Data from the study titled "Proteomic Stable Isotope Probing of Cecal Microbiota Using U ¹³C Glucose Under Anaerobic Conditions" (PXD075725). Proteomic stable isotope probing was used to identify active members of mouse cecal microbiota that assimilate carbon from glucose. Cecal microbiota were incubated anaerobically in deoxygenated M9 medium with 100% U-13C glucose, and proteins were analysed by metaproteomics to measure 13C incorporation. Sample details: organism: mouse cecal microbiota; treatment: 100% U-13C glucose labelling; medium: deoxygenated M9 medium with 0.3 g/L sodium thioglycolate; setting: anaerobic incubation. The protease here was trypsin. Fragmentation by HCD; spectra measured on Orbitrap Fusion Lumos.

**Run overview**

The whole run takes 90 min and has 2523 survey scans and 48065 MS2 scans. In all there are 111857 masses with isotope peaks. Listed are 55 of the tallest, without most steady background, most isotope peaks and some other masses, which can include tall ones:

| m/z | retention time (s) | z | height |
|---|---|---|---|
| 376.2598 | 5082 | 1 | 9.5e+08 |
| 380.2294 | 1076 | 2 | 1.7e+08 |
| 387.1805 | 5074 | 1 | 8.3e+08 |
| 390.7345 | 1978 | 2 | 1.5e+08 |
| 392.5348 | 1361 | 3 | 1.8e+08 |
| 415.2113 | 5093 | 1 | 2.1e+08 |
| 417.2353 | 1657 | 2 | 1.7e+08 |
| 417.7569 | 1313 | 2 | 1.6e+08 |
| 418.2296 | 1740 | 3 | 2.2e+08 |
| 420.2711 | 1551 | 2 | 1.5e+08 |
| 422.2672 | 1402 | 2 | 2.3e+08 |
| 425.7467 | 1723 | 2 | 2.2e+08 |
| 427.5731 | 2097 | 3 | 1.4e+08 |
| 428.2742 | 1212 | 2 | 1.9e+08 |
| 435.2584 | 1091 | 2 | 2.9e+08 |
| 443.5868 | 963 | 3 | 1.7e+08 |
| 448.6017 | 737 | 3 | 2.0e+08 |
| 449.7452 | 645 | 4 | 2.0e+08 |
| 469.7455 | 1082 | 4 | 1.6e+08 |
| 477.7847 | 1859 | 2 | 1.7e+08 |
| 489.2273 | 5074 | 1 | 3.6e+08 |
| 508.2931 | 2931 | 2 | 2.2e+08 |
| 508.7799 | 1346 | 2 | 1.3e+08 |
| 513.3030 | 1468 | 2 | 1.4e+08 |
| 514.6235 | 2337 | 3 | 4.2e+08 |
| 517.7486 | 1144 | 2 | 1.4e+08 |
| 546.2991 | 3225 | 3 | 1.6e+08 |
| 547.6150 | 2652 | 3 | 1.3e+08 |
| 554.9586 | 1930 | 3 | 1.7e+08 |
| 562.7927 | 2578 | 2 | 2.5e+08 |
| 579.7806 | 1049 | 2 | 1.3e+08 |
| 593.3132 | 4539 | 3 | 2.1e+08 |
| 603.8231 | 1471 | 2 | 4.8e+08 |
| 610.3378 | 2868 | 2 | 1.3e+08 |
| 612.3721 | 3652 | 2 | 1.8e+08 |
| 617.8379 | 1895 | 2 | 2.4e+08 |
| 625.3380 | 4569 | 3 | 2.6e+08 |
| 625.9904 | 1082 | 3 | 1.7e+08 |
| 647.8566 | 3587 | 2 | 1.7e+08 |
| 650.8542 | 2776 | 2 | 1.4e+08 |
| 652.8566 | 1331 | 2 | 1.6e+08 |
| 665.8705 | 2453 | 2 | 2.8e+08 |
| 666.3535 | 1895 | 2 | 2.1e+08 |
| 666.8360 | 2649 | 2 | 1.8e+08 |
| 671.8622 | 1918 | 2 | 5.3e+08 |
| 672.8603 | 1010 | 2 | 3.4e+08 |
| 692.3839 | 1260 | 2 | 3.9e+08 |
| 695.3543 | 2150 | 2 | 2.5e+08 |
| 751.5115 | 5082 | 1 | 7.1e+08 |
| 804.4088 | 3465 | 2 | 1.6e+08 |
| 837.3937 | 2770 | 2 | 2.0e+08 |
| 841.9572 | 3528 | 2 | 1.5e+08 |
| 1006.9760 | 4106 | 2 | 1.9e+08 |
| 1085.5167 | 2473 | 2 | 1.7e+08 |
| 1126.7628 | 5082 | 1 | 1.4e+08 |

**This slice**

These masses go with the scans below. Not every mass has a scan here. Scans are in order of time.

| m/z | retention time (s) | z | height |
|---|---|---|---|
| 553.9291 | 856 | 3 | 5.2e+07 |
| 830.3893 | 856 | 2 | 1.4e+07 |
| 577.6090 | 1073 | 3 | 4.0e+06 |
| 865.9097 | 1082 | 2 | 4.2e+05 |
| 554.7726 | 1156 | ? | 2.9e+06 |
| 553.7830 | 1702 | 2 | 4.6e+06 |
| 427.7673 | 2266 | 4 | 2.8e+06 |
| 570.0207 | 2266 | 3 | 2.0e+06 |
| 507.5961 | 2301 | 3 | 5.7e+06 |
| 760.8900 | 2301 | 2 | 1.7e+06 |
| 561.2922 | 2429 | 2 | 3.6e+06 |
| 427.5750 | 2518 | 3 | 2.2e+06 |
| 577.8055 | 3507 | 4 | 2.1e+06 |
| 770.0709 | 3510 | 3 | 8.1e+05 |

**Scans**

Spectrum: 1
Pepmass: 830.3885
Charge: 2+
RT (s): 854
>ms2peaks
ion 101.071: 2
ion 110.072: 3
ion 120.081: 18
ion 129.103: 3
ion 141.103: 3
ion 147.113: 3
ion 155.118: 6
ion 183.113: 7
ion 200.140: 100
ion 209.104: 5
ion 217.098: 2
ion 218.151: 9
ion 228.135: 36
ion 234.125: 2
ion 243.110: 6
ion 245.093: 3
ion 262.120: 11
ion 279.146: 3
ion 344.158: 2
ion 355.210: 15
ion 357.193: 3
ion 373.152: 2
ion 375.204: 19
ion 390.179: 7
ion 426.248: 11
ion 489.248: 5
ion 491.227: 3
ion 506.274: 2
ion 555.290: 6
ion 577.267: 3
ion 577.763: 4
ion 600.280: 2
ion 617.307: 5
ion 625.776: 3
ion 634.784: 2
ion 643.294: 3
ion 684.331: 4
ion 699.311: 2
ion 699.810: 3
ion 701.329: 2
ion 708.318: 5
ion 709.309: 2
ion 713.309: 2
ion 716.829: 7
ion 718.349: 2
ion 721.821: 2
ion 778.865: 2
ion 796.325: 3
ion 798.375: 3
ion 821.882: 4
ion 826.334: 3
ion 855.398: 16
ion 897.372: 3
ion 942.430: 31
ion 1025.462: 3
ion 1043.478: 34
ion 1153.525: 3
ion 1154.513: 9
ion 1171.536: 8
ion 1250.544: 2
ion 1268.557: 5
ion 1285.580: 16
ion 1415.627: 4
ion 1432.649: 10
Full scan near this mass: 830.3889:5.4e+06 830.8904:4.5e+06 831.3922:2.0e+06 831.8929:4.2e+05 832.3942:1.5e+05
Fragment annotation:
101.07 → immonium Q
110.07 → immonium H
120.08 → immonium F
129.10 → y1-H2O
147.11 → y1
200.14 → a2
209.10 → int(AH)
218.15 → y2
228.14 → b2
234.13 → int(FN-CO)
243.11 → int(NQ)
262.12 → int(FN)
344.16 → int(NQT)
355.21 → y3
357.19 → b3-H2O
375.20 → b3
390.18 → int(FNQ)
426.25 → y4
489.25 → b4
491.23 → int(FNQT)
555.29 → y5
577.27 → y11-H2O 2+
577.76 → y11-NH3 2+
600.28 → b5-NH3
617.31 → b5
634.78 → y12-NH3 2+
643.29 → y12 2+
684.33 → y6
701.33 → b6-NH3
708.32 → y13-NH3 2+
713.31 → b13-NH3 2+
716.83 → y13 2+
718.35 → b6
721.82 → b13 2+
798.38 → y7
821.88 → precursor-NH3 2+
855.40 → y8
942.43 → y9
1025.46 → y10-H2O
1043.48 → y10
1153.53 → y11-H2O
1154.51 → y11-NH3
1171.54 → y11
1268.56 → y12-NH3
1285.58 → y12
1415.63 → y13-NH3
1432.65 → y13
Leading candidate: NIFNQTSGNEEAHAK, 99%

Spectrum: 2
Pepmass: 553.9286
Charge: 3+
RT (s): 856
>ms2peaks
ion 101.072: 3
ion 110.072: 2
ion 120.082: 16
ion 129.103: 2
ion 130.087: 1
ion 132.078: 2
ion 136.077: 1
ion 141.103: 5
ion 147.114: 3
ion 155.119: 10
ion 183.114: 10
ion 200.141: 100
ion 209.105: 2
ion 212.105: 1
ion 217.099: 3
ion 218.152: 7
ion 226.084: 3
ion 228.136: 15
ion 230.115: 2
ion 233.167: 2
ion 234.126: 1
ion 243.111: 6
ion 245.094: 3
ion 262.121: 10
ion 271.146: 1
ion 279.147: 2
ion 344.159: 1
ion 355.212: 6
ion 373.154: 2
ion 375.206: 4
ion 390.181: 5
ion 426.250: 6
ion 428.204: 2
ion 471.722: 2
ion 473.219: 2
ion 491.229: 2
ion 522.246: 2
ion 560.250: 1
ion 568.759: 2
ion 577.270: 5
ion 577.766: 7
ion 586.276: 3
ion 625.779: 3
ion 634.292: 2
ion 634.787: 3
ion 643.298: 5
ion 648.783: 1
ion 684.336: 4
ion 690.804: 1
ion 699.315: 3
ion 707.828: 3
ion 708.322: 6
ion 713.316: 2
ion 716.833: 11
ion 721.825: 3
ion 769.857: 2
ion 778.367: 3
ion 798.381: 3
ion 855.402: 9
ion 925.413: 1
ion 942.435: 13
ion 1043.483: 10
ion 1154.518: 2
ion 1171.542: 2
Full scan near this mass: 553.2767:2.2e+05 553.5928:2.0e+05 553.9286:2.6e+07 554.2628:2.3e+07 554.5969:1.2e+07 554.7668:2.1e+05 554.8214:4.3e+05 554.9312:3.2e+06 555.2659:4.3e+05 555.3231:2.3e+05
Same neutral mass as scan 1, at another charge and at about the same time. The peaks in common include scan 1's y6, y7, y8, y9, y10, y11, y12 2+ and y13 2+.
Fragment annotation:
101.07 → immonium Q
110.07 → immonium H
120.08 → immonium F
129.10 → y1-H2O
130.09 → y1-NH3
147.11 → y1
200.14 → a2
209.11 → int(AH)
212.11 → int(QT-H2O)
218.15 → y2
228.14 → b2
230.12 → int(QT)
234.13 → int(FN-CO)
243.11 → int(NQ)
262.12 → int(FN)
344.16 → int(NQT)
355.21 → y3
375.21 → b3
390.18 → int(FNQ)
426.25 → y4
428.20 → y8 2+
471.72 → y9 2+
491.23 → int(FNQT)
522.25 → y10 2+
577.27 → y11-H2O 2+
577.77 → y11-NH3 2+
586.28 → y11 2+
634.29 → y12-H2O 2+
634.79 → y12-NH3 2+
643.30 → y12 2+
684.34 → y6
707.83 → y13-H2O 2+
708.32 → y13-NH3 2+
713.32 → b13-NH3 2+
716.83 → y13 2+
721.83 → b13 2+
798.38 → y7
855.40 → y8
925.41 → y9-NH3
942.44 → y9
1043.48 → y10
1154.52 → y11-NH3
1171.54 → y11
Leading candidate: NIFNQTSGNEEAHAK, 99%

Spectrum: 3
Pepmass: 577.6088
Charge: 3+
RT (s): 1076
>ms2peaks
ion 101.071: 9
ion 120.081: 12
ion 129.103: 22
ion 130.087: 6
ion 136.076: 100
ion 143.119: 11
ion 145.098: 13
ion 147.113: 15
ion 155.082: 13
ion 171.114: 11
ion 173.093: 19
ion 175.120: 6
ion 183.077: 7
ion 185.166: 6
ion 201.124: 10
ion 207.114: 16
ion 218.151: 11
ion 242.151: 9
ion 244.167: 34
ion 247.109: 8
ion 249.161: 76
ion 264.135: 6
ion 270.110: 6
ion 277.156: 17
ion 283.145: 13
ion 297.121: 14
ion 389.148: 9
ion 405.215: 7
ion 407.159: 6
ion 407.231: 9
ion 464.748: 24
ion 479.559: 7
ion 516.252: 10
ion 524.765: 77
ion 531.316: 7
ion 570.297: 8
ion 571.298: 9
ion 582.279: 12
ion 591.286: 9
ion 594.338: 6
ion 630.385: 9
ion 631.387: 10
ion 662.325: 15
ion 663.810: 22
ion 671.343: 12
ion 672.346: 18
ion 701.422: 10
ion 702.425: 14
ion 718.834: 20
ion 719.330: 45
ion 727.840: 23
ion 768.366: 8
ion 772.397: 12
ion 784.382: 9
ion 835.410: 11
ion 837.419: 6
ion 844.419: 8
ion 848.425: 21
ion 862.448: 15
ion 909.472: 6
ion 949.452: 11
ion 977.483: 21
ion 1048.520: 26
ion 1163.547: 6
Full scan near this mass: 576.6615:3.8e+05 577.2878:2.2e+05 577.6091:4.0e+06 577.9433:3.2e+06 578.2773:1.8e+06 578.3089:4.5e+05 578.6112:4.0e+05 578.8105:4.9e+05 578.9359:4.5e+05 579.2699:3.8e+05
Fragment annotation:
101.07 → immonium Q
129.10 → y1-H2O
130.09 → y1-NH3
136.08 → immonium Y
147.11 → y1
242.15 → int(LQ)
249.16 → a2
277.16 → b2
405.22 → b3
407.16 → int(QYD)
516.25 → y8-NH3 2+
524.77 → y8 2+
582.28 → y9 2+
594.34 → y4
663.81 → y10 2+
718.83 → y11-H2O 2+
719.33 → y11-NH3 2+
727.84 → y11 2+
784.38 → y12 2+
837.42 → y6
1048.52 → y8
1163.55 → y9
Leading candidate: YLQYDPNNEQYRK, 99%

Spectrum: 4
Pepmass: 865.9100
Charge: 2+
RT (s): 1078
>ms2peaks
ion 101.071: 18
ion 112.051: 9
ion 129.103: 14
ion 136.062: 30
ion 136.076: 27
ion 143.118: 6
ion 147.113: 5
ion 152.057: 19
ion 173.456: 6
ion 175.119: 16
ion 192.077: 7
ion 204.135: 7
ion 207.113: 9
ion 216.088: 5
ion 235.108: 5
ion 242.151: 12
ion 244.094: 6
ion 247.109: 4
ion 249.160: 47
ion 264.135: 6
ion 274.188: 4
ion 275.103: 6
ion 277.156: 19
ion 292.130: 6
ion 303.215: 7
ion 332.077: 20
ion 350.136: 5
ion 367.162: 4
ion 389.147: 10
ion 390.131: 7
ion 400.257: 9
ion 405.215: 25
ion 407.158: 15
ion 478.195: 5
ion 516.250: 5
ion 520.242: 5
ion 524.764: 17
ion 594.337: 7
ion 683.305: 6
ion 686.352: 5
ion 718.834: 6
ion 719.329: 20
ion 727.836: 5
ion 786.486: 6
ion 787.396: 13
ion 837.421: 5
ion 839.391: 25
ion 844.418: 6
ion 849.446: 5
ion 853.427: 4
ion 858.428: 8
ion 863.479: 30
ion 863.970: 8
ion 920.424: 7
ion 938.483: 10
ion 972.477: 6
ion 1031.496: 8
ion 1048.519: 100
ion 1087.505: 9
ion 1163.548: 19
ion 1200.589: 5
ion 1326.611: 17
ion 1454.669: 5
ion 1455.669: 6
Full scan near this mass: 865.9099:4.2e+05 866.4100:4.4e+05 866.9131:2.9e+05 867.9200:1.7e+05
The same neutral mass as scan 3, at another charge and at about the same time. Shared peaks include that scan's b3, y1, y4, y6, y8, y8 2+, y9 and y11 2+.
Fragment annotation:
101.07 → immonium Q
129.10 → y1-H2O
136.08 → immonium Y
147.11 → y1
242.15 → int(LQ)
244.09 → int(NE)
249.16 → a2
264.14 → int(QY-CO)
277.16 → b2
292.13 → int(QY)
303.22 → y2
405.22 → b3
407.16 → int(QYD)
516.25 → y8-NH3 2+
520.24 → int(LQYD)
524.76 → y8 2+
594.34 → y4
683.31 → b5
718.83 → y11-H2O 2+
719.33 → y11-NH3 2+
727.84 → y11 2+
837.42 → y6
1031.50 → y8-NH3
1048.52 → y8
1163.55 → y9
1326.61 → y10
1454.67 → y11
1455.67 → y11 13C
Leading candidate: YLQYDPNNEQYRK, 99%

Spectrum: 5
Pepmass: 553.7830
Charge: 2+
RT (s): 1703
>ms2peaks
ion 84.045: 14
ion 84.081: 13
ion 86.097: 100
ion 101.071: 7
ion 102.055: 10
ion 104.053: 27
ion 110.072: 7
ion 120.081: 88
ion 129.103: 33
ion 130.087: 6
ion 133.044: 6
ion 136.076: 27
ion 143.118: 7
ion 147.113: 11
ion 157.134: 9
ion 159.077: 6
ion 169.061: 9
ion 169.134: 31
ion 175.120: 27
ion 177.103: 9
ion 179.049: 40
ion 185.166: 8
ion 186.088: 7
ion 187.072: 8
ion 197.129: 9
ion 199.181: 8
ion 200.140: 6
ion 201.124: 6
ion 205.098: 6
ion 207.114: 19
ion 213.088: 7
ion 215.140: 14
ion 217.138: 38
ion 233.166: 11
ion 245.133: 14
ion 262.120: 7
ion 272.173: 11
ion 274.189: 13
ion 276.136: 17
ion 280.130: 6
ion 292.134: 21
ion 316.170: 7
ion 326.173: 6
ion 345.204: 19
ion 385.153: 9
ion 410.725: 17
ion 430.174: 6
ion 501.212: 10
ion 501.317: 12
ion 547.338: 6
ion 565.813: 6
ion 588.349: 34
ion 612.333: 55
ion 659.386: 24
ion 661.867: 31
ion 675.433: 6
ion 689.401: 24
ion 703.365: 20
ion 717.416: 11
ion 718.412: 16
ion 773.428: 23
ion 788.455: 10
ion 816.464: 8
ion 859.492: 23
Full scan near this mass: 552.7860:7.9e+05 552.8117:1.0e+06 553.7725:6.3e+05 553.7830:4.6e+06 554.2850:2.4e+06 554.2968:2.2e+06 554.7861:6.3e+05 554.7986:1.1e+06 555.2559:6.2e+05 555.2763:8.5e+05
Fragment annotation:
84.05 → immonium E-H2O
86.10 → immonium L/I
102.06 → a1
120.08 → immonium F
159.08 → a2
169.06 → b2-H2O
175.12 → y1
187.07 → b2
274.19 → y2
430.17 → b4-H2O
501.21 → b5-H2O
501.32 → y4
588.35 → y5
659.39 → y6
773.43 → y7
Leading candidate: EGFNASNIVR, 99%

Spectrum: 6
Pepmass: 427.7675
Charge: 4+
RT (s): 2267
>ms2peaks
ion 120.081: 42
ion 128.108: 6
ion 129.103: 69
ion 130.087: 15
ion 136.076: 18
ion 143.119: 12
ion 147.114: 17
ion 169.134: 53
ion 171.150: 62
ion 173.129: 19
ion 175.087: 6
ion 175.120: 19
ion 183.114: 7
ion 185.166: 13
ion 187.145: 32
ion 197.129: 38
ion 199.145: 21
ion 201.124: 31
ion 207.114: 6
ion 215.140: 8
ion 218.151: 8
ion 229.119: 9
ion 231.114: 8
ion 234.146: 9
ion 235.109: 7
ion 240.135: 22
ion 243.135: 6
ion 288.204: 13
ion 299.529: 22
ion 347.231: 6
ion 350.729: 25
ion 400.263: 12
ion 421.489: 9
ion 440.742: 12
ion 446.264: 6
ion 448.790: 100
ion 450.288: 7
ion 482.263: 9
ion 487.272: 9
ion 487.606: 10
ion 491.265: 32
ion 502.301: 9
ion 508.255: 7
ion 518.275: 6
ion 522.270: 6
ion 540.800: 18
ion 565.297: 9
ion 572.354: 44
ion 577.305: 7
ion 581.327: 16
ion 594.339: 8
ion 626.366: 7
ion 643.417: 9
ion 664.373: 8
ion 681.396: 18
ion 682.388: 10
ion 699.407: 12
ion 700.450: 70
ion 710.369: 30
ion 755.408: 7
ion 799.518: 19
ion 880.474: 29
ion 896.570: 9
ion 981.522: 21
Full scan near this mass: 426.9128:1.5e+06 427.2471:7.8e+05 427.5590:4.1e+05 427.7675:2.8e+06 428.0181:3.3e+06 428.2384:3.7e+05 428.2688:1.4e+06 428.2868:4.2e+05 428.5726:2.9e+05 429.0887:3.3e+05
Fragment annotation:
175.12 → y1
240.14 → b2-NH3
288.20 → y2
299.53 → y8 3+
350.73 → y6 2+
400.26 → y7 2+
448.79 → y8 2+
482.26 → b4-NH3
572.35 → y5
581.33 → b5-NH3
681.40 → b6-H2O
699.41 → b6
700.45 → y6
799.52 → y7
896.57 → y8
Leading candidate: QKIEVTIPVKGNIIR, 99%
Another precursor seems to contribute: VVVTGIEMFRK [z=3] - y1 147.11, b2 199.15, y3 450.29, y5 710.37, y7 880.47, y8 981.52

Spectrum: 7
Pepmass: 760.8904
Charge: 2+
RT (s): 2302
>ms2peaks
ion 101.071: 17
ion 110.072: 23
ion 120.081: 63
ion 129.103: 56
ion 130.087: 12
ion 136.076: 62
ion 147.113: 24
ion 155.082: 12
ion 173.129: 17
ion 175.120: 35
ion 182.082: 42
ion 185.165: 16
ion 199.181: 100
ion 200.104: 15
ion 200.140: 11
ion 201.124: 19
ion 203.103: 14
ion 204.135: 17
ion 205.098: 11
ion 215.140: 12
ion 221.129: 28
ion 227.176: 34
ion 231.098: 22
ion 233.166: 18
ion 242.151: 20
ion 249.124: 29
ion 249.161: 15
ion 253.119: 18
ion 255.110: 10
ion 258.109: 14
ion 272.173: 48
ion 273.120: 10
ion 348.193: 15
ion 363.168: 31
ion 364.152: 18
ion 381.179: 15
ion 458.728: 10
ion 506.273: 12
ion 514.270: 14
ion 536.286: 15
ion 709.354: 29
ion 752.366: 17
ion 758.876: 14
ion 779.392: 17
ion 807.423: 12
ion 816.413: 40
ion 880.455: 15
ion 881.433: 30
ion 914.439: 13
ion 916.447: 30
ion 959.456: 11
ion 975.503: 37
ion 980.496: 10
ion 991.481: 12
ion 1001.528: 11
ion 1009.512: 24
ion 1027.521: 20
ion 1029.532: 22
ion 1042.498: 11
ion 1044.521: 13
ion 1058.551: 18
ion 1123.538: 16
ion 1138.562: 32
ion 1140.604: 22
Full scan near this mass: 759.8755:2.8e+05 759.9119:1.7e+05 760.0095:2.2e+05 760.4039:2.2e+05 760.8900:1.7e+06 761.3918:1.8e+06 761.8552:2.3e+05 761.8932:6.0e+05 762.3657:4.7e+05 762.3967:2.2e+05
Fragment annotation:
101.07 → immonium Q
110.07 → immonium H
120.08 → immonium F
136.08 → immonium Y
182.08 → y1
199.18 → a2
227.18 → b2
253.12 → y2
363.17 → y3-H2O
364.15 → y3-NH3
381.18 → y3
514.27 → b9 2+
536.29 → b5
752.37 → b7
880.46 → b8
1009.51 → b9-H2O
1027.52 → b9
1140.60 → b10
Leading candidate: IIGDHTDKFIQAY, 99%

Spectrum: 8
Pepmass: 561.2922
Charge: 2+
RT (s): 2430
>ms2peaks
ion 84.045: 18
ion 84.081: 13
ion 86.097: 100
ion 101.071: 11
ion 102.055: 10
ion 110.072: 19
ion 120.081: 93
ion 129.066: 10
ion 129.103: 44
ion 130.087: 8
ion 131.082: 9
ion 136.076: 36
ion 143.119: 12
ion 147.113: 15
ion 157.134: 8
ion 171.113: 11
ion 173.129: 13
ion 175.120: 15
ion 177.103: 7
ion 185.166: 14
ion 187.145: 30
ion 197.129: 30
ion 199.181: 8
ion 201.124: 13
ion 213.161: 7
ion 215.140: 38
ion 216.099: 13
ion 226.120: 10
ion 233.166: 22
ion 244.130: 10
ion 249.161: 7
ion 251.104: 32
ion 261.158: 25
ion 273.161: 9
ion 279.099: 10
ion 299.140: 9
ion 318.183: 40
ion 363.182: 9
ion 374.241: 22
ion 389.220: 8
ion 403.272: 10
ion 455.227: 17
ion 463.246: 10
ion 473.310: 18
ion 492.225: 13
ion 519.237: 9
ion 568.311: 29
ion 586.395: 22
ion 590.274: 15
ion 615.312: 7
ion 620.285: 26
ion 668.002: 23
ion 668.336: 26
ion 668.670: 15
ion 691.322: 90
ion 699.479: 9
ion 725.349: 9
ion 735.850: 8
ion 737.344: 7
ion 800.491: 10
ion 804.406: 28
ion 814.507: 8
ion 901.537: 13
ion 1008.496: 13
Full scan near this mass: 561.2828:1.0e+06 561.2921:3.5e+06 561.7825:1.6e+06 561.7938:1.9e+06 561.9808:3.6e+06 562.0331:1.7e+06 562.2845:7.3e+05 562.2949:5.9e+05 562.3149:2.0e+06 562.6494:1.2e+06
Fragment annotation:
84.05 → immonium E-H2O
86.10 → immonium L/I
101.07 → immonium Q
102.06 → immonium E
120.08 → immonium F
143.12 → a2
171.11 → b2
175.12 → y1
318.18 → b3
363.18 → y3
389.22 → int(GFIA)
492.23 → y4
620.29 → y5
691.32 → y6
804.41 → y7
1008.50 → y9
Leading candidate: LGFIAQEMGR, 99%

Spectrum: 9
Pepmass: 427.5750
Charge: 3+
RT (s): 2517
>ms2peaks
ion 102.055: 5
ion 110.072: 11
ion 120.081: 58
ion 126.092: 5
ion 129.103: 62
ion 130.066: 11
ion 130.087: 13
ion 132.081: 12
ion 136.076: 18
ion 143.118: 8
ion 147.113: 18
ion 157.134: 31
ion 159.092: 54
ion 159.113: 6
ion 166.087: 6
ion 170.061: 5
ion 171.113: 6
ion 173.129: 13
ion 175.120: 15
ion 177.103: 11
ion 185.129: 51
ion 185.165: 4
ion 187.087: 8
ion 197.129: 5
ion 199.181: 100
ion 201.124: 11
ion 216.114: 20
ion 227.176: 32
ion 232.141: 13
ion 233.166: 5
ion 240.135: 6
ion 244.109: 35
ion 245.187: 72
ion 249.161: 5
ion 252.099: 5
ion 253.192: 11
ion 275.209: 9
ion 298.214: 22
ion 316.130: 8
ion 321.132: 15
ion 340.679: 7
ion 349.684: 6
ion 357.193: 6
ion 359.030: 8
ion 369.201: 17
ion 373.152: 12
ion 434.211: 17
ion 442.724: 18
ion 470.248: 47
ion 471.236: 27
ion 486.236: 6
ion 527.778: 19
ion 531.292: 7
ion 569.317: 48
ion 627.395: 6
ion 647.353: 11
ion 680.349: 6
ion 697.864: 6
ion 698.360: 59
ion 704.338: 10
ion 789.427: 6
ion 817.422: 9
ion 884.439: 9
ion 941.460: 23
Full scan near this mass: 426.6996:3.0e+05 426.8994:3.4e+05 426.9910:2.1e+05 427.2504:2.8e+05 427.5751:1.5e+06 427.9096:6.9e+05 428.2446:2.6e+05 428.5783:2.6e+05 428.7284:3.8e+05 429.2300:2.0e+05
Fragment annotation:
102.06 → immonium E
110.07 → immonium H
143.12 → int(LG-CO)
159.09 → immonium W
171.11 → int(LG)
173.13 → int(VT-CO)
175.12 → y1
199.18 → a2
201.12 → int(VT)
216.11 → int(GW-CO)
227.18 → b2
232.14 → y2
244.11 → int(GW)
316.13 → int(WE)
340.68 → y6-H2O 2+
349.68 → y6 2+
357.19 → int(LGW)
369.20 → y3
373.15 → int(GWE)
434.21 → y7-NH3 2+
442.72 → y7 2+
470.25 → y4
471.24 → y8 2+
486.24 → int(LGWE)
527.78 → y9 2+
569.32 → y5
680.35 → y6-H2O
698.36 → y6
884.44 → y7
941.46 → y8
Leading candidate: LLLGWEVTHGR, 99%

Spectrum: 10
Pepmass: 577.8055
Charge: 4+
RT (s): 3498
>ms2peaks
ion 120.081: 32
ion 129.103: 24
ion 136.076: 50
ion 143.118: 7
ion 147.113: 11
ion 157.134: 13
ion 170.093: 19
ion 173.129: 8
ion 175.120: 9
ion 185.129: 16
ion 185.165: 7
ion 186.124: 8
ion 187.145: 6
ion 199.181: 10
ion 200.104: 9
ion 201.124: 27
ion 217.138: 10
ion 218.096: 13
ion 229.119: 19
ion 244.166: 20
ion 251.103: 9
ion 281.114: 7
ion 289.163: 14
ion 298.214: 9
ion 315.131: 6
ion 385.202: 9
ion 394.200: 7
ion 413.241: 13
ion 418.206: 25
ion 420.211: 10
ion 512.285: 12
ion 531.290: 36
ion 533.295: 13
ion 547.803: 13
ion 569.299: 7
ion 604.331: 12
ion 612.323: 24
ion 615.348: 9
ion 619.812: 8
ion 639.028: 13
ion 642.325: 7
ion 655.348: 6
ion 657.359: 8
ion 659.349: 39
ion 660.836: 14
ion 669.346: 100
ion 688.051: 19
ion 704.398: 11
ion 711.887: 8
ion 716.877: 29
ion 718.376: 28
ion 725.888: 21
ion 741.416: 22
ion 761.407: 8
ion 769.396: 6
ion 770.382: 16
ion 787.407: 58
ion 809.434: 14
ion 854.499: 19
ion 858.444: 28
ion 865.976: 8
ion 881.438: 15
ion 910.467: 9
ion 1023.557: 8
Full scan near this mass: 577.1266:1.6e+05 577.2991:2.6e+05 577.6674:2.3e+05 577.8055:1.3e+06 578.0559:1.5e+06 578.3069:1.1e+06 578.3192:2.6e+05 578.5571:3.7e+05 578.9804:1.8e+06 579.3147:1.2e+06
Fragment annotation:
157.13 → int(IA-CO)
175.12 → y1
185.13 → int(IA)
200.10 → int(AQ)
289.16 → y2
315.13 → int(DAQ)
385.20 → y6-H2O 2+
413.24 → int(LVAE)
418.21 → y3
512.29 → b9 2+
531.29 → y4
547.80 → b10 2+
612.32 → b11 2+
642.33 → y5-NH3
659.35 → y5
660.84 → b12-NH3 2+
669.35 → b12 2+
716.88 → b13-H2O 2+
725.89 → b13 2+
761.41 → b14 2+
769.40 → y6-H2O
770.38 → y6-NH3
787.41 → y6
858.44 → y7
1023.56 → b9
Leading candidate: RPDKDAQLVAENIAQQLENR, 99%

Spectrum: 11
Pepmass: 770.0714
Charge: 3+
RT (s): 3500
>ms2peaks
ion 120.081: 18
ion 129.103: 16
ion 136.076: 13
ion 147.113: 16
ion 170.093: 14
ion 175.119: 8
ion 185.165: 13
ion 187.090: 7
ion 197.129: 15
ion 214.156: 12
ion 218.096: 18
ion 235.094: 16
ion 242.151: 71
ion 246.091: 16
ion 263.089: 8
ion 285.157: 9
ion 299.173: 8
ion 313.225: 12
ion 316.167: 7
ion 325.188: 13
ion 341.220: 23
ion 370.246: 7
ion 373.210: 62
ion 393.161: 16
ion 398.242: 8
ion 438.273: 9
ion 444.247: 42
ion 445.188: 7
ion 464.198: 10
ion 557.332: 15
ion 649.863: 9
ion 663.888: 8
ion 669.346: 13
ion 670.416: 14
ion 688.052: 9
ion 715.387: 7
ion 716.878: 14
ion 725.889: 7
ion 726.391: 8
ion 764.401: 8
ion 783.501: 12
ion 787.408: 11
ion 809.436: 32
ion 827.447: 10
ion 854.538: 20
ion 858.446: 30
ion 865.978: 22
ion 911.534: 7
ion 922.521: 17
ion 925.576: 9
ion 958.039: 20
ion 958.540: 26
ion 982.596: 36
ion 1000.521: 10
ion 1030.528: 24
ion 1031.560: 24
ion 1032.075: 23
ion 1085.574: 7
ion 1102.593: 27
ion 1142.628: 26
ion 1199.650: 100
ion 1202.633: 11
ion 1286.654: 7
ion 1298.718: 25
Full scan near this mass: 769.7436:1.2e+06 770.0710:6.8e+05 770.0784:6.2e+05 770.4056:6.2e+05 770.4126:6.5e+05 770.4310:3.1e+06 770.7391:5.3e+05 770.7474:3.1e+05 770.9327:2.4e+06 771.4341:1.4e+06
The same neutral mass as scan 10, in a different charge state and at about the same time. Recurring here: scan 10's b12 2+, b13 2+, y1, y6 and y7.
Fragment annotation:
175.12 → y1
669.35 → b12 2+
716.88 → b13-H2O 2+
725.89 → b13 2+
726.39 → b13 2+ 13C
764.40 → precursor-NH3 3+
787.41 → y6
858.45 → y7
1085.57 → y9
Leading candidate: RPDKDAQLVAENIAQQLENR, 90%

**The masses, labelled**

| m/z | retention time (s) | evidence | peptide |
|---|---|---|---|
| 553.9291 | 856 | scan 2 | NIFNQTSGNEEAHAK |
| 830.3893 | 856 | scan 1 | NIFNQTSGNEEAHAK |
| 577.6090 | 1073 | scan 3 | YLQYDPNNEQYRK |
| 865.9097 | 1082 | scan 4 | YLQYDPNNEQYRK |
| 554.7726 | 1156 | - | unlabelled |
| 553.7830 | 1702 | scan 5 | EGFNASNIVR |
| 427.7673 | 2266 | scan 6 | QKIEVTIPVKGNIIR |
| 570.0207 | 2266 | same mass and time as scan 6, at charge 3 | QKIEVTIPVKGNIIR |
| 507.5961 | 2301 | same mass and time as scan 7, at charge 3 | IIGDHTDKFIQAY |
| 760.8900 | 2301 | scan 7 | IIGDHTDKFIQAY |
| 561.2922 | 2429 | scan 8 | LGFIAQEMGR |
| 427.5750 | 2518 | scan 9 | LLLGWEVTHGR |
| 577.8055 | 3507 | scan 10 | RPDKDAQLVAENIAQQLENR |
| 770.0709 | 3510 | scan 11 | RPDKDAQLVAENIAQQLENR |